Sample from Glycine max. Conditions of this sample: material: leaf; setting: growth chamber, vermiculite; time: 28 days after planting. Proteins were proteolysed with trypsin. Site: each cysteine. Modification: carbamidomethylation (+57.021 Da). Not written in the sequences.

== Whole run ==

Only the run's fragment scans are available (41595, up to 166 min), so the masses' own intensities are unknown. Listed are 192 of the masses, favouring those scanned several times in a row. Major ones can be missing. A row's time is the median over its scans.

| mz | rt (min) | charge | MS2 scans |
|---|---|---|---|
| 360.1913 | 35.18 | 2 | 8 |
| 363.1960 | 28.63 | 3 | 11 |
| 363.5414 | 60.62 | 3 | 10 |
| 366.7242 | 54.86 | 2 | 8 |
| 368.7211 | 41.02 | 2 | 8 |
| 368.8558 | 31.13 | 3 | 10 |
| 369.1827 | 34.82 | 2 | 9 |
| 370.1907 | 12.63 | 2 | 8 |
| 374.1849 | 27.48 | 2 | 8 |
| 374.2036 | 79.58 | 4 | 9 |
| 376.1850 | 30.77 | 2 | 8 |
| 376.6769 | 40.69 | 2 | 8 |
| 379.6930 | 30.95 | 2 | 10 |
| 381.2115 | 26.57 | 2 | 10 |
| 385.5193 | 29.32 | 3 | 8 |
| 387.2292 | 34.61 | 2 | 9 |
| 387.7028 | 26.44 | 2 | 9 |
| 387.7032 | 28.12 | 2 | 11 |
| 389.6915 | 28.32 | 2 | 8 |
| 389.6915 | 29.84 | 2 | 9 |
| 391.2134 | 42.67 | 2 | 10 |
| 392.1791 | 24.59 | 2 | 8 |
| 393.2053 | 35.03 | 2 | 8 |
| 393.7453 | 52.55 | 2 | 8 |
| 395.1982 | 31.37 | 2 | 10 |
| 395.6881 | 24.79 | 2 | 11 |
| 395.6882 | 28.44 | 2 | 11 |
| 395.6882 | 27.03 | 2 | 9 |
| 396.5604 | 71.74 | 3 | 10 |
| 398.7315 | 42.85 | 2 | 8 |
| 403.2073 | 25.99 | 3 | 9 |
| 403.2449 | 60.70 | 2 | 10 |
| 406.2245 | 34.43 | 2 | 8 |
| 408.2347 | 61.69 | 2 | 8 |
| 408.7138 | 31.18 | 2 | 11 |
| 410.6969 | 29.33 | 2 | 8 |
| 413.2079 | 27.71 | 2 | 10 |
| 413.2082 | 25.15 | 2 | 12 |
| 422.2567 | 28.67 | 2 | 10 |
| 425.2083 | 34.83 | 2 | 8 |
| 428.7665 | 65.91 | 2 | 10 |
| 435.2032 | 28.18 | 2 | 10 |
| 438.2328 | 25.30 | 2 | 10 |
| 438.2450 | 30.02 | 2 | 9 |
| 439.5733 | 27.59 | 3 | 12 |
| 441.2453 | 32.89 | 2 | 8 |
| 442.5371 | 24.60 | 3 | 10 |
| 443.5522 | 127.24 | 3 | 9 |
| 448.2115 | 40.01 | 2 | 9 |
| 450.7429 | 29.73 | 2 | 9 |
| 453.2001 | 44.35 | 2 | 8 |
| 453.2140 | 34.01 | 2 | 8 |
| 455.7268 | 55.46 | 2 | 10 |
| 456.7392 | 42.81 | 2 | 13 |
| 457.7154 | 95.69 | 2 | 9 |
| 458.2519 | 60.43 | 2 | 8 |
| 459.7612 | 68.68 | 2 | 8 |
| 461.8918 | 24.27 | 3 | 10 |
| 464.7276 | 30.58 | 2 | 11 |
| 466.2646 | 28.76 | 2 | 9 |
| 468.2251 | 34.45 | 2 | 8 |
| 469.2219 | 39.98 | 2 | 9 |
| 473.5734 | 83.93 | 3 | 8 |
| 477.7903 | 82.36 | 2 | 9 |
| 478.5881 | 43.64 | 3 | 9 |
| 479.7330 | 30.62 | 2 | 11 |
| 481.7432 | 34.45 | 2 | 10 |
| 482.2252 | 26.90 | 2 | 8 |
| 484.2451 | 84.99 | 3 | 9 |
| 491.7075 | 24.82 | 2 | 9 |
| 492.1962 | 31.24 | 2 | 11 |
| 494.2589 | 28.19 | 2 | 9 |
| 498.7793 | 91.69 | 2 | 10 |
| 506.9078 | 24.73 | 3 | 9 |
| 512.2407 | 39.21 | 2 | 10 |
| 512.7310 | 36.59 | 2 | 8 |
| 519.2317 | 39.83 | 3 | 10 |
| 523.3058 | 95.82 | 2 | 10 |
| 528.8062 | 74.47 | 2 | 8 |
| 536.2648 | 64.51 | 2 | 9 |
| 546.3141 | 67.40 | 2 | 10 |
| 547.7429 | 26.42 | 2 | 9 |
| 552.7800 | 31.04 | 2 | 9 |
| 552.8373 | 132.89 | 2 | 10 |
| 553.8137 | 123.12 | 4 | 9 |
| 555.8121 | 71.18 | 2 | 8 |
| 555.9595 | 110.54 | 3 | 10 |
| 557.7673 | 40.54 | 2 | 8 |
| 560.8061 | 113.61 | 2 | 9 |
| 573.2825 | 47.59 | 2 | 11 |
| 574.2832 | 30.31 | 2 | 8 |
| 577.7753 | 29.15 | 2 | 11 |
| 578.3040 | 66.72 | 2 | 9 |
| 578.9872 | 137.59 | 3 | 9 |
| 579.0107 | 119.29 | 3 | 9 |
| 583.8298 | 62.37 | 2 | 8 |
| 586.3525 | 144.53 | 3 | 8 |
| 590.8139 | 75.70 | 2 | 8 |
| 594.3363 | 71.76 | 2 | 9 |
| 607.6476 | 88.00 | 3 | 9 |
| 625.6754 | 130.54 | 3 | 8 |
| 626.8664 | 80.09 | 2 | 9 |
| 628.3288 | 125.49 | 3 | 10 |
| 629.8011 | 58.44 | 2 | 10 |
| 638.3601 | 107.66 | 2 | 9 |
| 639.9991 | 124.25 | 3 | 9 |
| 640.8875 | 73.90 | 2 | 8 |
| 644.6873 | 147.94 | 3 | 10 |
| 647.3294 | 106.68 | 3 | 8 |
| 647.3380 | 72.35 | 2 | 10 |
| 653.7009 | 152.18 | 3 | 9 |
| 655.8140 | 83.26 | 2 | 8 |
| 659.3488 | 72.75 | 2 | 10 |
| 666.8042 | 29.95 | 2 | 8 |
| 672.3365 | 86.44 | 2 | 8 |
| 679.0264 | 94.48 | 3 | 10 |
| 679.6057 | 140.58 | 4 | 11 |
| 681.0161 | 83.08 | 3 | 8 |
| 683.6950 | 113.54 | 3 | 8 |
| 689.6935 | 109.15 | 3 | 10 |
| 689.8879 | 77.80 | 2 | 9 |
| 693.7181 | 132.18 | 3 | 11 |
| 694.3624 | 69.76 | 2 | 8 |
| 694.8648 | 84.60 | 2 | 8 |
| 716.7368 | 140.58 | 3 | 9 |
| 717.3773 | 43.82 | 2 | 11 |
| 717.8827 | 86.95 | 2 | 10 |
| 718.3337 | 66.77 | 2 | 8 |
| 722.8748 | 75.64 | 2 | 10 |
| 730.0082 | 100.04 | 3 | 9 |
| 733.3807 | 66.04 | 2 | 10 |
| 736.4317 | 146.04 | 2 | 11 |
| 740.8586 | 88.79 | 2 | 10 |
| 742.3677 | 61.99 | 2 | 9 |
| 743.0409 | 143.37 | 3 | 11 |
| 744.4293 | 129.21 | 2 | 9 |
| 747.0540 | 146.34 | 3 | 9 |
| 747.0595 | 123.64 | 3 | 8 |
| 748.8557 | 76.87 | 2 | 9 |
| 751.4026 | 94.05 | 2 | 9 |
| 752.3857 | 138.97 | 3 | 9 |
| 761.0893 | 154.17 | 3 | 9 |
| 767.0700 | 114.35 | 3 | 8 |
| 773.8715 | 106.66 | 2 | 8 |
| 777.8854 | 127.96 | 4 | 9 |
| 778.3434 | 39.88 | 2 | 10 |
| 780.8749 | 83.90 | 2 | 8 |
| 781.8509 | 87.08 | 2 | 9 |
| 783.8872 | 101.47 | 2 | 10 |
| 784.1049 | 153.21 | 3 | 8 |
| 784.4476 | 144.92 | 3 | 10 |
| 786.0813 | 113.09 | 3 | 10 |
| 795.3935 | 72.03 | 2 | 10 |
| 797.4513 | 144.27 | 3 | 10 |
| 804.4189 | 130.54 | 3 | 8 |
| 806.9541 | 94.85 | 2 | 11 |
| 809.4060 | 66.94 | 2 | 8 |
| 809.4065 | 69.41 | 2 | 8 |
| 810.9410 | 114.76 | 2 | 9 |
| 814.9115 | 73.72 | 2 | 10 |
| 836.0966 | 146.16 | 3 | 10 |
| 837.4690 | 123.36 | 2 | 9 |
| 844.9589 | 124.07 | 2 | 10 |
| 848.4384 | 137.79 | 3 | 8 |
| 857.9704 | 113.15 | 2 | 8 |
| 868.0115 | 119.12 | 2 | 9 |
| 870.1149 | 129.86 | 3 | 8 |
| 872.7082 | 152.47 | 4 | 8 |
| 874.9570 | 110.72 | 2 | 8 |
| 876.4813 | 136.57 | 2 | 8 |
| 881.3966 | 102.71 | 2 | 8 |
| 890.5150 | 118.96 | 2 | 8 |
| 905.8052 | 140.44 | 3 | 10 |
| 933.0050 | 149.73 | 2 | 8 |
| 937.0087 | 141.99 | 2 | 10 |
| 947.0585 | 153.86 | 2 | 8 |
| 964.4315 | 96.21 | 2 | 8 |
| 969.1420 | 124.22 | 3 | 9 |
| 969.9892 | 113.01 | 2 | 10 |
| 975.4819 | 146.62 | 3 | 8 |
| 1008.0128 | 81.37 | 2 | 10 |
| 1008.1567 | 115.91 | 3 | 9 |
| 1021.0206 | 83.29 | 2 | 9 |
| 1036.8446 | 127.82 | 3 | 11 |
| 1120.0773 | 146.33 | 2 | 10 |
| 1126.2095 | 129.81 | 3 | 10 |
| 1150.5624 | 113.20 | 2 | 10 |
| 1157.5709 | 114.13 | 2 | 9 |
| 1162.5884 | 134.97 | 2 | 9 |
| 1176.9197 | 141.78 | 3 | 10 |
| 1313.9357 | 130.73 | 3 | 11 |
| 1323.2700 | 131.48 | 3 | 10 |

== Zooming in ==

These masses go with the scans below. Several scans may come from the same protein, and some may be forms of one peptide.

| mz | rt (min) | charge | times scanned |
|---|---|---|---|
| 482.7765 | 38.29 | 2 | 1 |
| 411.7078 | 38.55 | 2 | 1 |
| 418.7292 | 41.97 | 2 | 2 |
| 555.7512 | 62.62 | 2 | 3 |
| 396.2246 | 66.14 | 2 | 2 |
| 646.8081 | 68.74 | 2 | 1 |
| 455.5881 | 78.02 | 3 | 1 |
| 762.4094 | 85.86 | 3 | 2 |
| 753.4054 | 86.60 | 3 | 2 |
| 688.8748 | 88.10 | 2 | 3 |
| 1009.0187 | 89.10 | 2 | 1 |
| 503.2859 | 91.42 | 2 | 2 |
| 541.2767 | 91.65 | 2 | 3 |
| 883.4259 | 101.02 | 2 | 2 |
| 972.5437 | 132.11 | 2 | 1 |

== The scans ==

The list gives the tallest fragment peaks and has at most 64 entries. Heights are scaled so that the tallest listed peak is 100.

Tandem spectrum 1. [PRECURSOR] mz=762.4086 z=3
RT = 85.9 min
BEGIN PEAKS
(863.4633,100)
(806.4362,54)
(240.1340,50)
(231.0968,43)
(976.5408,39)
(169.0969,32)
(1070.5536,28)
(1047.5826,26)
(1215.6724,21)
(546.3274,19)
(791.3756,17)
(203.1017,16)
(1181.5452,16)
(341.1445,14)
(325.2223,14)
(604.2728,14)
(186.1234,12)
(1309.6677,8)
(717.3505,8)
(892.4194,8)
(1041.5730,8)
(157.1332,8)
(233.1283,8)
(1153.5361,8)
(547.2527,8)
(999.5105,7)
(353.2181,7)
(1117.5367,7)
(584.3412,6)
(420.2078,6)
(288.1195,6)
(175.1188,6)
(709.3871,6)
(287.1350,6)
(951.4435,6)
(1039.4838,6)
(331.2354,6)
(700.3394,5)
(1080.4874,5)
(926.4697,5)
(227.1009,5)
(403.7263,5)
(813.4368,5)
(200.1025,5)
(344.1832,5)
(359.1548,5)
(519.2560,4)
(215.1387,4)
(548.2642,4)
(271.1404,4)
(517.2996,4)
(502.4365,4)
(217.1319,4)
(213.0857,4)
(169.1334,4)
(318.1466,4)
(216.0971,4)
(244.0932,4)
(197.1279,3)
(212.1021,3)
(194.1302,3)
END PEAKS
Best hit: IKENVQTEGAPAALGPYSQAIK - 99%
From: a variant or close relative of Uncharacterized protein (LOC100527559, C6T4P6)
Fragment annotation:
mz,ion
169.0969,AP internal
200.1025,QA internal
203.1017,TE-28 internal
213.0857,TE-18 internal
216.0971,SQ internal
231.0968,TE internal
240.1340,APA internal
244.0932,EN internal
287.1350,SQA internal
288.1195,TEG internal
318.1466,GPY internal
331.2354,y3
341.1445,QTE-18 internal
353.2181,b3-18
359.1548,QTE internal
403.7263,y7^2
546.3274,y5
547.2527,PYSQA internal
584.3412,b5
709.3871,y6
806.4362,y7
813.4368,b7
863.4633,y8
976.5408,y9
999.5105,b9
1047.5826,y10
1070.5536,b10
1215.6724,y12
1309.6677,b13

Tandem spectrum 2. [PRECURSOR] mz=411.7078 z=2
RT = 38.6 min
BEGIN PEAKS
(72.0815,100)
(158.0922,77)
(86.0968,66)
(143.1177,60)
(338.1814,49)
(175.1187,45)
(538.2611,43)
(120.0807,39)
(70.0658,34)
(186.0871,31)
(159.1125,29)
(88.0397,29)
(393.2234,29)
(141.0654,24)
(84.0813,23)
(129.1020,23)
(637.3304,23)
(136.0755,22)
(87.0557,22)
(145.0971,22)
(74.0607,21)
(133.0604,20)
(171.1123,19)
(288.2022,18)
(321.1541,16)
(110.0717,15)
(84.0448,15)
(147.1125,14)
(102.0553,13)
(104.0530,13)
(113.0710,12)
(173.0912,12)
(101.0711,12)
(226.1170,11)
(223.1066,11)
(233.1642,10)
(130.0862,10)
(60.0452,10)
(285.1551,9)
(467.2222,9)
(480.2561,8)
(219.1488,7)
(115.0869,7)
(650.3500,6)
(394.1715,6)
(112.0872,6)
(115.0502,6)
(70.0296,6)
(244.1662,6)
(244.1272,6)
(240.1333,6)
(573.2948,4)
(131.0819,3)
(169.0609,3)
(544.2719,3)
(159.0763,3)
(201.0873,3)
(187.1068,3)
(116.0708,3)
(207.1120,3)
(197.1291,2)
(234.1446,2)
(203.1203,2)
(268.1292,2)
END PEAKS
Best hit: NAVAEYR - 99%
From: AAA+ ATPase domain-containing protein (LOC100785863, A0A0R0GHN2)
Fragment annotation:
mz,ion
72.0815,imm V
84.0448,imm E-18
87.0557,a1
102.0553,imm E
112.0872,imm R-17
136.0755,imm Y
158.0922,a2
169.0609,b2-17
175.1187,y1
186.0871,b2
268.1292,b3-17
285.1551,b3
321.1541,y2-17
338.1814,y2
467.2222,y3
538.2611,y4
637.3304,y5

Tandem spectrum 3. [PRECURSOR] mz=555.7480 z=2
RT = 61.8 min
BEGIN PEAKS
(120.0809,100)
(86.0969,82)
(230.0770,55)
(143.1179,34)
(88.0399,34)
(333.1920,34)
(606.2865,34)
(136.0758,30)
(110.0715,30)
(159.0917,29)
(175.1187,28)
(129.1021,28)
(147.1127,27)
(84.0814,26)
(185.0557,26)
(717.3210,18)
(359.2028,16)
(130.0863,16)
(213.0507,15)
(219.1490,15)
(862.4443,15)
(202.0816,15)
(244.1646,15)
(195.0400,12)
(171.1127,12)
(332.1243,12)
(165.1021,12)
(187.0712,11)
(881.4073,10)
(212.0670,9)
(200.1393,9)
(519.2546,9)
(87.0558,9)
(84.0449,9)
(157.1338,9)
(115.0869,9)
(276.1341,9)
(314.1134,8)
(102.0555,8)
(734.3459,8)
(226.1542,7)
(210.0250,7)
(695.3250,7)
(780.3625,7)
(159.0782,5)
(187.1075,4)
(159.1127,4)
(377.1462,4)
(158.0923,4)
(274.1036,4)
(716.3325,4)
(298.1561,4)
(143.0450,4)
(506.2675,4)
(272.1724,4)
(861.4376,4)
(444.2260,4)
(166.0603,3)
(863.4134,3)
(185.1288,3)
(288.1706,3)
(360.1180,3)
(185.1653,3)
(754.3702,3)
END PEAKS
Best hit: DNFQSGEWK - 99%
From: phenylalanine--tRNA ligase (LOC100792325, I1LJD2)
Fragment annotation:
mz,ion
84.0449,imm E-18
84.0814,imm K-17
87.0558,imm N
88.0399,a1
102.0555,imm E
120.0809,imm F
129.1021,y1-18
130.0863,y1-17
147.1127,y1
159.0917,imm W
187.0712,GE internal
202.0816,a2
212.0670,b2-18
213.0507,b2-17
230.0770,b2
274.1036,SGE internal
276.1341,FQ internal
333.1920,y2
360.1180,b3-17
377.1462,b3
444.2260,y3-18
519.2546,y4
606.2865,y5
716.3325,y6-18
717.3210,y6-17
734.3459,y6
881.4073,y7

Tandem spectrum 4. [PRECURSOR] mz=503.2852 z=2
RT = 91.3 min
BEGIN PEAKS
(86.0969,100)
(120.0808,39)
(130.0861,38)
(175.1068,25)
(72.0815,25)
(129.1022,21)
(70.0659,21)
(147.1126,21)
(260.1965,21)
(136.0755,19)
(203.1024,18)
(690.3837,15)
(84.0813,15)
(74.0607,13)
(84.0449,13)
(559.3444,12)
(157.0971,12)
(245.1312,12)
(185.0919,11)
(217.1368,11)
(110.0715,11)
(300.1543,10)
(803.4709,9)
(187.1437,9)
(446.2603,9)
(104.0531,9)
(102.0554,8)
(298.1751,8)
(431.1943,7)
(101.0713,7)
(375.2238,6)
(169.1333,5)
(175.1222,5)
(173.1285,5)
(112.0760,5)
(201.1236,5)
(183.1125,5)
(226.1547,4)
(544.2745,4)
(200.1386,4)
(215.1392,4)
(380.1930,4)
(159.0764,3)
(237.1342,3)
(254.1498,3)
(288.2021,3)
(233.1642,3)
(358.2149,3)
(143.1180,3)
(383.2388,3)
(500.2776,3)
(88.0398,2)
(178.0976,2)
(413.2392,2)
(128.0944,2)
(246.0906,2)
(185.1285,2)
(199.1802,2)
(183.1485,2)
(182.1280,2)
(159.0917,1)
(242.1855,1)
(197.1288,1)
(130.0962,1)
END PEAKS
Best hit: TTIMLADLK - 99%
From: Uncharacterized protein (LOC100527559, C6T4P6)
Fragment annotation:
mz,ion
74.0607,a1
84.0813,imm K-17
86.0969,imm L/I
88.0398,imm D
104.0531,imm M
129.1022,y1-18
130.0861,y1-17
147.1126,y1
175.1068,a2
185.0919,b2-18
185.1285,LA internal
187.1437,TI-28 internal
197.1288,TI-18 internal
203.1024,b2
215.1392,TI internal
217.1368,IM-28 internal
242.1855,y2-18
245.1312,IM internal
260.1965,y2
298.1751,b3-18
300.1543,LAD internal
358.2149,IML internal
375.2238,y3
413.2392,LADL internal
431.1943,MLAD internal
446.2603,y4
559.3444,y5
690.3837,y6
803.4709,y7

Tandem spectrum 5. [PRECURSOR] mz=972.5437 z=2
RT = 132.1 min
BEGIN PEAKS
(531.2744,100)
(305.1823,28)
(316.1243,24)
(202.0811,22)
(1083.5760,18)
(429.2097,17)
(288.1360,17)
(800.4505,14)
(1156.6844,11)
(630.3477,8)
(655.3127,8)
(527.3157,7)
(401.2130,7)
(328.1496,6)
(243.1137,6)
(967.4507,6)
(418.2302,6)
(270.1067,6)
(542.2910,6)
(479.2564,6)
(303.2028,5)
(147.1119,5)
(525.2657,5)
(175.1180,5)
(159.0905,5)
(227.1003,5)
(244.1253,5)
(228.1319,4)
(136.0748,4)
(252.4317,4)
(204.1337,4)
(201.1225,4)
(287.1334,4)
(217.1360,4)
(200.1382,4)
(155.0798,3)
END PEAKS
Best hit: SNNLLFVSGVLGLVPETGK - 50%; alternatively SNNLIFVSGVLGLVPETGK - 50%
From: Uncharacterized protein (LOC100527559, C6T4P6)
Fragment annotation, assuming the first:
mz,ion
147.1119,y1
200.1382,NL-28 internal
202.0811,b2
204.1337,y2
227.1003,PE internal
228.1319,NL internal
305.1823,y3
316.1243,b3
328.1496,PET internal
401.2130,a4
429.2097,b4
525.2657,b5-17
531.2744,y5
542.2910,b5
630.3477,y6
800.4505,y8

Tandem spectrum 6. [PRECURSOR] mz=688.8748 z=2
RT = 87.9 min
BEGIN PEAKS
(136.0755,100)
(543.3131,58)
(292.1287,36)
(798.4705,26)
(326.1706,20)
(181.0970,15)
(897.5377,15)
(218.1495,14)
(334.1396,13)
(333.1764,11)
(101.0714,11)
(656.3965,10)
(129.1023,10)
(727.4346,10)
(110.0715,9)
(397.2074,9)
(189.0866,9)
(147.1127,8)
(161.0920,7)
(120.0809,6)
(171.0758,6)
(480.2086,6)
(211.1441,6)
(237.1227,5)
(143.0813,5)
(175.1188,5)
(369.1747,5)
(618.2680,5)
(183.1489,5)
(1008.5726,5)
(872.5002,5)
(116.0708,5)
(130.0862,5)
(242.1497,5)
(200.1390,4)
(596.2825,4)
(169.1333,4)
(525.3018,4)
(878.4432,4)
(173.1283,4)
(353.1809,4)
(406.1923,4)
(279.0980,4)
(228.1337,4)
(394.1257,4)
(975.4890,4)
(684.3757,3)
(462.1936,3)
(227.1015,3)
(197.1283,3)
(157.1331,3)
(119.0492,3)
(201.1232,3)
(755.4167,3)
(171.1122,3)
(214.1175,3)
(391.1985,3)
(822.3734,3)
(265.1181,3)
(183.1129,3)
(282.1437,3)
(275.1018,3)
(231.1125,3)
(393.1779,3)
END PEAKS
Best hit: STYQVAALPLDAK - 99%
From: Uncharacterized protein (LOC100527559, C6T4P6)
Fragment annotation:
mz,ion
101.0714,imm Q
129.1023,y1-18
130.0862,y1-17
136.0755,imm Y
143.0813,AA internal
147.1127,y1
161.0920,a2
171.0758,b2-18
171.1122,VA internal
183.1489,LP-28 internal
189.0866,b2
200.1390,y2-18
201.1232,y2-17
211.1441,LP internal
218.1495,y2
228.1337,QV internal
237.1227,TY-28 internal
242.1497,VAA internal
265.1181,TY internal
292.1287,YQ internal
326.1706,PLD internal
333.1764,y3
334.1396,b3-18
391.1985,YQV internal
393.1779,TYQ internal
397.2074,PLDA internal
462.1936,b4-18
480.2086,b4
525.3018,y5-18
543.3131,y5
656.3965,y6
727.4346,y7
798.4705,y8
897.5377,y9
1008.5726,y10-17

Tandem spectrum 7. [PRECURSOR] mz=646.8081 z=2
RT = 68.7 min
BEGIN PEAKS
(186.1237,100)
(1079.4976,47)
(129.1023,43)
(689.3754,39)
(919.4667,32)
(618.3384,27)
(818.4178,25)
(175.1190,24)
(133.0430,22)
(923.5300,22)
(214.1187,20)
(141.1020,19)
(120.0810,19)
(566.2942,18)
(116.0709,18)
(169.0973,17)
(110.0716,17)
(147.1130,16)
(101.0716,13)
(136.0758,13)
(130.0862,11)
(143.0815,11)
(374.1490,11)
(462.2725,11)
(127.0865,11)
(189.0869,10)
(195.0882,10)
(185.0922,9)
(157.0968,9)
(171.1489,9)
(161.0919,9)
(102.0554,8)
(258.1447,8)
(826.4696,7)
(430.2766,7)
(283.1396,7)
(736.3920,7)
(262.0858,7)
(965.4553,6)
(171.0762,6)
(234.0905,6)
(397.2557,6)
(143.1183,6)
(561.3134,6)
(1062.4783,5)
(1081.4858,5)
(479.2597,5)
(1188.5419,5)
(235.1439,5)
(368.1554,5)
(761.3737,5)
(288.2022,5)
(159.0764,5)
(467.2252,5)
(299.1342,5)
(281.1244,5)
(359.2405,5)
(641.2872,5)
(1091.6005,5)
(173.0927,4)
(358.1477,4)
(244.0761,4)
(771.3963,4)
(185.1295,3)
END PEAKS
Best hit: NVCTEAGMAAIR - 99%
From: AAA+ ATPase domain-containing protein (LOC100785863, A0A0R0GHN2)
Fragment annotation:
mz,ion
102.0554,imm E
133.0430,imm C(cam)
143.0815,AA internal
175.1190,y1
185.1295,AI internal
186.1237,a2
214.1187,b2
234.0905,CT-28 internal
244.0761,CT-18 internal
262.0858,CT internal
288.2022,y2
359.2405,y3
374.1490,b3
430.2766,y4
561.3134,y5
618.3384,y6
689.3754,y7
818.4178,y8
919.4667,y9
1062.4783,y10-17
1079.4976,y10

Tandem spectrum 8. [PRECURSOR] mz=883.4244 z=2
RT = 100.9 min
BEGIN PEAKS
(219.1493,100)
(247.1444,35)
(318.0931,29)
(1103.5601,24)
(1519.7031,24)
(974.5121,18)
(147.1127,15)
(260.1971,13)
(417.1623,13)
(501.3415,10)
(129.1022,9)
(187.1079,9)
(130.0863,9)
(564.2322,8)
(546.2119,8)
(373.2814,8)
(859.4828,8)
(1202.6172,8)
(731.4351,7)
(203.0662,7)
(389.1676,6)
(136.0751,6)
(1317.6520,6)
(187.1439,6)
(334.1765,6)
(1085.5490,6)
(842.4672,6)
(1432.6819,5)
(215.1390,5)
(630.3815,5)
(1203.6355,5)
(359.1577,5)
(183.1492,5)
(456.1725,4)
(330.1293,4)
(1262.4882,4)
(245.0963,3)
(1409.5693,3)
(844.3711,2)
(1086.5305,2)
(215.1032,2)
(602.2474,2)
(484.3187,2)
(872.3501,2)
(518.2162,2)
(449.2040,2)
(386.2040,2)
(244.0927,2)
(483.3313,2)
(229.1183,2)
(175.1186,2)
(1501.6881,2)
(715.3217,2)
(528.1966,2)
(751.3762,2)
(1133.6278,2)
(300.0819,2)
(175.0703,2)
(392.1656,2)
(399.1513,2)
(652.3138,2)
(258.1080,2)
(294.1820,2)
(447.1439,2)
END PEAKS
Best hit: FVSDDVEDQTEQLLK - 99%
From: Uncharacterized protein (LOC100527559, C6T4P6)
Fragment annotation:
mz,ion
129.1022,y1-18
130.0863,y1-17
147.1127,y1
175.0703,SD-28 internal
187.1079,VS internal
203.0662,SD internal
215.1032,DV internal
219.1493,a2
229.1183,VE internal
244.0927,DQ internal
247.1444,b2
258.1080,EQ internal
260.1971,y2
300.0819,SDD-18 internal
318.0931,SDD internal
330.1293,DDV internal
334.1765,b3
359.1577,QTE internal
373.2814,y3
417.1623,VSDD internal
449.2040,b4
483.3313,y4-18
484.3187,y4-17
501.3415,y4
564.2322,b5
630.3815,y5
731.4351,y6
842.4672,y7-17
859.4828,y7
974.5121,y8
1085.5490,y9-18
1086.5305,y9-17
1103.5601,y9
1202.6172,y10
1317.6520,y11
1432.6819,y12
1501.6881,y13-18
1519.7031,y13

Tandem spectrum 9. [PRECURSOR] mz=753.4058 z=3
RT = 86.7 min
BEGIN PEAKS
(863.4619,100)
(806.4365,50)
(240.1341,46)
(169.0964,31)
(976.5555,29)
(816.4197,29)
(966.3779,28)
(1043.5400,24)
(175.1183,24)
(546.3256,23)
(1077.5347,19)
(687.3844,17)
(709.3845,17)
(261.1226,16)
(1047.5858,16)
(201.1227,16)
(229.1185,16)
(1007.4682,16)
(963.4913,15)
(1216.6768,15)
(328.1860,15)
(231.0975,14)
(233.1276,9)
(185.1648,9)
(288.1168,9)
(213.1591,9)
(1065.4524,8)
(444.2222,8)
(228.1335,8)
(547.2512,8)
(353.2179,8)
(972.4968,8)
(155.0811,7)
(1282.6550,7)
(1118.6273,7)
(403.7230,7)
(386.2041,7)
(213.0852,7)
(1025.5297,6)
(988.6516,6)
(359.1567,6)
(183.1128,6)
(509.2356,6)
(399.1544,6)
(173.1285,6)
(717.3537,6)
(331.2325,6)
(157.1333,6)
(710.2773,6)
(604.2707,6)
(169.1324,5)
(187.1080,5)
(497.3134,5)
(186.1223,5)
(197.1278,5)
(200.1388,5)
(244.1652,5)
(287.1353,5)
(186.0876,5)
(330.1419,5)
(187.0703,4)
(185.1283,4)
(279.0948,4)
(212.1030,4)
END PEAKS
Best hit: IKESVQTEGAPAALGPYSQAIK - 90%
From: Uncharacterized protein (LOC100527559, C6T4P6)
Fragment annotation:
mz,ion
240.1341,APA internal
287.1353,SQA internal
288.1168,TEG internal
331.2325,y3
353.2179,b3-18
359.1567,QTE internal
403.7230,y7^2
546.3256,y5
547.2512,PYSQA internal
709.3845,y6
806.4365,y7
863.4619,y8
972.4968,b9
976.5555,y9
1025.5297,b10-18
1043.5400,b10
1047.5858,y10
1118.6273,y11
1282.6550,b13

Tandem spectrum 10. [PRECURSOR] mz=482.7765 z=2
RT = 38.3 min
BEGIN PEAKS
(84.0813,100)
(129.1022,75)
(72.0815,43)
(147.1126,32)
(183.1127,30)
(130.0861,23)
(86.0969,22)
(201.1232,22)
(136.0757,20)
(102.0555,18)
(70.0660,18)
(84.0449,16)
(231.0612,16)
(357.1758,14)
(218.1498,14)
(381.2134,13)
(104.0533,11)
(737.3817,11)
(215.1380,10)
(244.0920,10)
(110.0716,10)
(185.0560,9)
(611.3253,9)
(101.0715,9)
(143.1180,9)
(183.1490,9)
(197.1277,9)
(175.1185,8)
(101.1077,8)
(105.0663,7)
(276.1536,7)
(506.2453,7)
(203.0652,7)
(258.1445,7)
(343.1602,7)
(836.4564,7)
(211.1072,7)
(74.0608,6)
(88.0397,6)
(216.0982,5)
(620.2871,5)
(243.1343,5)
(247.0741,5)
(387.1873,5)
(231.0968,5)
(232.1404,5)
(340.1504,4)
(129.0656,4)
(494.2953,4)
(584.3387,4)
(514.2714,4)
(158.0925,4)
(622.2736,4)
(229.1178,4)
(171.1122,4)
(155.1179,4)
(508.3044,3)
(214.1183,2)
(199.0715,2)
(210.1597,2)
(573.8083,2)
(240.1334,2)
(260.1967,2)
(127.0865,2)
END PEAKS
Best hit: KVNEIYAK - 99%
From: Uncharacterized protein (LOC100527559, C6T4P6)
Fragment annotation:
mz,ion
72.0815,imm V
84.0449,imm E-18
84.0813,imm K-17
86.0969,imm L/I
101.1077,a1
102.0555,imm E
129.1022,y1-18
130.0861,y1-17
136.0757,imm Y
147.1126,y1
201.1232,y2-17
210.1597,b2-18
218.1498,y2
343.1602,VNE internal
357.1758,NEI internal
381.2134,y3
494.2953,y4
584.3387,b5
737.3817,y6
836.4564,y7

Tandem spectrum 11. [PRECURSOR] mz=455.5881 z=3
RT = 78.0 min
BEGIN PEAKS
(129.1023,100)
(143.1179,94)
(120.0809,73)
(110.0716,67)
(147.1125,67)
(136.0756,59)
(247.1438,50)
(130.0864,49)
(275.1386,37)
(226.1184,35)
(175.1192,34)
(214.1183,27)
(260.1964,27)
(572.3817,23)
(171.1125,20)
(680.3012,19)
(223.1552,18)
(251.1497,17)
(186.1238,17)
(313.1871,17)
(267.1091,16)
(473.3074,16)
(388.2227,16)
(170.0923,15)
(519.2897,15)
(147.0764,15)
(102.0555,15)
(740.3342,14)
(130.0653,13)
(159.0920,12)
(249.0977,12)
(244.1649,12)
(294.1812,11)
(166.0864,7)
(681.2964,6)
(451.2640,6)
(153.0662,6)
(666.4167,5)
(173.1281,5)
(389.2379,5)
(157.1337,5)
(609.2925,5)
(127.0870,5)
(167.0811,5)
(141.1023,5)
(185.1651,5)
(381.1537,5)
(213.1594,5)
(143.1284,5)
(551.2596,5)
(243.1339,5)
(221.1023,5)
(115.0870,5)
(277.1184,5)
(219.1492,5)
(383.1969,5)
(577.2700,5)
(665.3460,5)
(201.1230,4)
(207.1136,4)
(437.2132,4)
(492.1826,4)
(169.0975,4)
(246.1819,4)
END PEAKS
Best hit: GIEHNEIVNVIK - 99%
From: phenylalanine--tRNA ligase (LOC100792325, I1LJD2)
Fragment annotation:
mz,ion
102.0555,imm E
110.0716,imm H
129.1023,y1-18
130.0864,y1-17
143.1179,a2
147.1125,y1
171.1125,b2
260.1964,y2
313.1871,VNV internal
381.1537,EHN internal
437.2132,b4
473.3074,y4
551.2596,b5
572.3817,y5
680.3012,b6

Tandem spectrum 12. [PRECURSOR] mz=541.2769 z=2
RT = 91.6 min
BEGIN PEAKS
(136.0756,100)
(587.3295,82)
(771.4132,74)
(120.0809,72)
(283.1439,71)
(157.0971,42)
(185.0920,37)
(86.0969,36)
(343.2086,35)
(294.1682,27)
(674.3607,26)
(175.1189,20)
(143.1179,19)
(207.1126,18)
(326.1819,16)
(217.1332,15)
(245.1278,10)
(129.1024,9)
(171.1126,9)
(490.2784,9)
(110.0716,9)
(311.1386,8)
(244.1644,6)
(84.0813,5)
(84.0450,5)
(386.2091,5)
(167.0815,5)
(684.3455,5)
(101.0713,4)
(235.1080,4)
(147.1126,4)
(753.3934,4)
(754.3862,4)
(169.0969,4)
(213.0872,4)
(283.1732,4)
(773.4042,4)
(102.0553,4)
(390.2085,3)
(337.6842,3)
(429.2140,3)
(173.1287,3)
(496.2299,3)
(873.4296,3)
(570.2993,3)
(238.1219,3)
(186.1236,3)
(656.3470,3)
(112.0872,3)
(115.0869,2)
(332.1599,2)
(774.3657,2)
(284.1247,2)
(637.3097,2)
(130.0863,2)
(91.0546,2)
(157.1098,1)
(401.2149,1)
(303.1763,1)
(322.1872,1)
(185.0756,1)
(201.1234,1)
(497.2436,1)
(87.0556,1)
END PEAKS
Best hit: YFPSPFPAR - 99%
From: Uncharacterized protein (LOC100527559, C6T4P6)
Fragment annotation:
mz,ion
112.0872,imm R-17
120.0809,imm F
136.0756,imm Y
157.0971,PS-28 internal
157.1098,y1-18
167.0815,PS-18 internal
169.0969,PA internal
175.1189,y1
185.0920,PS internal
217.1332,FP-28 internal
245.1278,FP internal
283.1439,a2
294.1682,y5^2
311.1386,b2
326.1819,y3-17
332.1599,FPS internal
337.6842,y6^2
343.2086,y3
386.2091,y7^2
429.2140,FPSP internal
490.2784,y4
570.2993,y5-17
587.3295,y5
656.3470,y6-18
674.3607,y6
754.3862,y7-17
771.4132,y7

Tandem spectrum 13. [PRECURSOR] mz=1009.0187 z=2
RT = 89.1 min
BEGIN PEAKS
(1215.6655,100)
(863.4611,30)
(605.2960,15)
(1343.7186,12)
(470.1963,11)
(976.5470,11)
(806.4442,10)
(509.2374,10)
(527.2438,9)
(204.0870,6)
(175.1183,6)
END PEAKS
Compared with scan 9, the neutral mass is about 241.17 Da lighter. Shared peaks include scan 9's y7, y8 and y9.
Best hit: ESVQTEGAPAALGPYSQAIK - 90%
From: Uncharacterized protein (LOC100527559, C6T4P6)
Fragment annotation:
mz,ion
527.2438,b5-18
806.4442,y7
863.4611,y8
976.5470,y9
1215.6655,y12
1343.7186,y14

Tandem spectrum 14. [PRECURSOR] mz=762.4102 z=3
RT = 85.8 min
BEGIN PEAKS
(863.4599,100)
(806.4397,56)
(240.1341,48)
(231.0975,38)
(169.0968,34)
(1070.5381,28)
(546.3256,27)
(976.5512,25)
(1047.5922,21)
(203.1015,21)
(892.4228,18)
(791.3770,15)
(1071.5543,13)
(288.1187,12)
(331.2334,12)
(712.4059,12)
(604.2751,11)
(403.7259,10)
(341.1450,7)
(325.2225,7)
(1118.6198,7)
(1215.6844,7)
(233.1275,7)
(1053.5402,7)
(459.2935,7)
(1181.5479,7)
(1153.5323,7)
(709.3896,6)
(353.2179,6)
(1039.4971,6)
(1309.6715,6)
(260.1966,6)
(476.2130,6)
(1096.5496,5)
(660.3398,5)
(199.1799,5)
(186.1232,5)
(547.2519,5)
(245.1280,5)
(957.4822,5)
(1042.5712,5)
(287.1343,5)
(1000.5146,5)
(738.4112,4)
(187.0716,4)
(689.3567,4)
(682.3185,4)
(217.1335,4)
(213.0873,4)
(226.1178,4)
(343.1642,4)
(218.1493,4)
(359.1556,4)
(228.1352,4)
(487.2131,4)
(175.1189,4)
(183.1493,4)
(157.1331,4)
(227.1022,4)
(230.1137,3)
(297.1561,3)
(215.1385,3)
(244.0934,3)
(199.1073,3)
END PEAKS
The same precursor as scan 1 and at about the same time. The peaks in common include scan 1's y5, y6, y7, y7^2, y8, y9, y10 and y12.
Best hit: IKENVQTEGAPAALGPYSQAIK - 99%
From: a variant or close relative of Uncharacterized protein (LOC100527559, C6T4P6)
Fragment annotation:
mz,ion
169.0968,AP internal
187.0716,EG internal
203.1015,TE-28 internal
213.0873,TE-18 internal
226.1178,GAP internal
228.1352,VQ internal
230.1137,QT internal
231.0975,TE internal
240.1341,APA internal
244.0934,EN internal
260.1966,y2
287.1343,SQA internal
288.1187,TEG internal
297.1561,GAPA internal
331.2334,y3
341.1450,QTE-18 internal
343.1642,ENV internal
353.2179,b3-18
359.1556,QTE internal
403.7259,y7^2
459.2935,y4
476.2130,PYSQ internal
546.3256,y5
547.2519,PYSQA internal
660.3398,PYSQAI internal
709.3896,y6
712.4059,b6
806.4397,y7
863.4599,y8
976.5512,y9
1047.5922,y10
1053.5402,b10-17
1070.5381,b10
1118.6198,y11
1215.6844,y12
1309.6715,b13

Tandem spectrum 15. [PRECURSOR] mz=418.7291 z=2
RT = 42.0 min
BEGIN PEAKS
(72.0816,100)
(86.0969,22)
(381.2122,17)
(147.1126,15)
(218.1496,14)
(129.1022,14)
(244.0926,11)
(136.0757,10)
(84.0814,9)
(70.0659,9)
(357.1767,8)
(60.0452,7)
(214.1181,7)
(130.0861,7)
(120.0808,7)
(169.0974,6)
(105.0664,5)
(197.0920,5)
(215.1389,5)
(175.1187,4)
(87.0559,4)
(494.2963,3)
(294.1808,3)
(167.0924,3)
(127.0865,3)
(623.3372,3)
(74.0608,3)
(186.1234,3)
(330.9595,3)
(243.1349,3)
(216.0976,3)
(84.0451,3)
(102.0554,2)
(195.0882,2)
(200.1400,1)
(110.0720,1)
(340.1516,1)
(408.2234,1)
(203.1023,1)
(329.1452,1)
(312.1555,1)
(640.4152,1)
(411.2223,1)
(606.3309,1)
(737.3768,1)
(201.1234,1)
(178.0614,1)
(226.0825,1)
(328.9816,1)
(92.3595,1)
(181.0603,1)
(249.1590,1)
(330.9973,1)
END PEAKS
Relative to scan 10, this peptide measures about 128.09 Da lighter. The peaks in common include that scan's y1, y2, y3, y4 and y6.
Best hit: VNEIYAK - 99%
From: Uncharacterized protein (LOC100527559, C6T4P6)
Fragment annotation:
mz,ion
72.0816,imm V
84.0451,imm E-18
84.0814,imm K-17
86.0969,imm L/I
87.0559,imm N
102.0554,imm E
129.1022,y1-18
130.0861,y1-17
136.0757,imm Y
147.1126,y1
186.1234,a2
197.0920,b2-17
200.1400,y2-18
201.1234,y2-17
214.1181,b2
215.1389,EI-28 internal
216.0976,NE-28 internal
218.1496,y2
226.0825,NE-18 internal
243.1349,EI internal
244.0926,NE internal
357.1767,NEI internal
381.2122,y3
494.2963,y4
623.3372,y5
737.3768,y6

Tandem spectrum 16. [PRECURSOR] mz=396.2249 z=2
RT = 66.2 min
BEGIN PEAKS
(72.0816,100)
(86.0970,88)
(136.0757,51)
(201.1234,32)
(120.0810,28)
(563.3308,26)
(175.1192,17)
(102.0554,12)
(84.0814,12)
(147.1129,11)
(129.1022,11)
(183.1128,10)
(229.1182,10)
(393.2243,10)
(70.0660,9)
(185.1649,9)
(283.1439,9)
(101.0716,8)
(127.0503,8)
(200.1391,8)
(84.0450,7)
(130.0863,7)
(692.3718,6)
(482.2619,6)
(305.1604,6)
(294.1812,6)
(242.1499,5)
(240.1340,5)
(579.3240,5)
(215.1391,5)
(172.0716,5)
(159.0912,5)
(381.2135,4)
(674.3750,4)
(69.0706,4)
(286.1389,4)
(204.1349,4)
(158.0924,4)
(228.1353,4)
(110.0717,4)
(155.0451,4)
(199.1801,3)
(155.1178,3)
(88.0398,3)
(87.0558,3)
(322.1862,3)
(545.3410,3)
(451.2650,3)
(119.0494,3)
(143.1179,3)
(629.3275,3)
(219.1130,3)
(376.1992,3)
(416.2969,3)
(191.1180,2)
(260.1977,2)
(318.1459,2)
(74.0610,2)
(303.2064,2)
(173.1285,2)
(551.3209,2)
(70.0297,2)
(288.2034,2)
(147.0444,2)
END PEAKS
Best hit: VEIGAFR - 55%; alternatively VEGIAFR - 20%
Fragment annotation, assuming the first:
mz,ion
72.0816,imm V
84.0450,imm E-18
86.0970,imm L/I
102.0554,imm E
120.0810,imm F
158.0924,y1-17
175.1192,y1
191.1180,AF-28 internal
201.1234,a2
219.1130,AF internal
229.1182,b2
242.1499,IGA internal
305.1604,y2-17
322.1862,y2
376.1992,y3-17
381.2135,b4-18
393.2243,y3
563.3308,y5
692.3718,y6

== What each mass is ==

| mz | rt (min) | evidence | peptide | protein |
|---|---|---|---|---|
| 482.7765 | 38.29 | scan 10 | KVNEIYAK | Uncharacterized protein (C6T4P6) |
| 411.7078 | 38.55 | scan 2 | NAVAEYR | AAA+ ATPase domain-containing protein (A0A0R0GHN2) |
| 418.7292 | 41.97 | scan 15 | VNEIYAK | Uncharacterized protein (C6T4P6) |
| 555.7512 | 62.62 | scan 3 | DNFQSGEWK | phenylalanine--tRNA ligase (I1LJD2) |
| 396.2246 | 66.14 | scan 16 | VEIGAFR (uncertain) | - |
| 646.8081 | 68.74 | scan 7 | NVCTEAGMAAIR | AAA+ ATPase domain-containing protein (A0A0R0GHN2) |
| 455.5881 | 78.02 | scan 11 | GIEHNEIVNVIK | phenylalanine--tRNA ligase (I1LJD2) |
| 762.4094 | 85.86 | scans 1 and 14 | IKENVQTEGAPAALGPYSQAIK | a variant or close relative of Uncharacterized protein (C6T4P6) |
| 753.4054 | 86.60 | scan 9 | IKESVQTEGAPAALGPYSQAIK | Uncharacterized protein (C6T4P6) |
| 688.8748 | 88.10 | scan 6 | STYQVAALPLDAK | Uncharacterized protein (C6T4P6) |
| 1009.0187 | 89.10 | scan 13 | ESVQTEGAPAALGPYSQAIK | Uncharacterized protein (C6T4P6) |
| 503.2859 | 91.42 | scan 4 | TTIMLADLK | Uncharacterized protein (C6T4P6) |
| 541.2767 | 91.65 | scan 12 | YFPSPFPAR | Uncharacterized protein (C6T4P6) |
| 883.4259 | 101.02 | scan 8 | FVSDDVEDQTEQLLK | Uncharacterized protein (C6T4P6) |
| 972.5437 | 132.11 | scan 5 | SNNLLFVSGVLGLVPETGK (I or L uncertain) | Uncharacterized protein (C6T4P6) |

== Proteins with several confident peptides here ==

- Scans 1, 4, 5, 6, 8, 9, 10, 12, 13, 14 and 15: 10 peptides of Uncharacterized protein (LOC100527559, C6T4P6) or of its close relatives.
- Scans 2 and 7: 2 peptides of AAA+ ATPase domain-containing protein (LOC100785863, A0A0R0GHN2). These scans cover residues 13-19 and 351-362 of its 399 residues.
- Scans 3 and 11: 2 peptides of phenylalanine--tRNA ligase (LOC100792325, I1LJD2). These scans cover residues 27-38 and 186-194 of its 488 residues.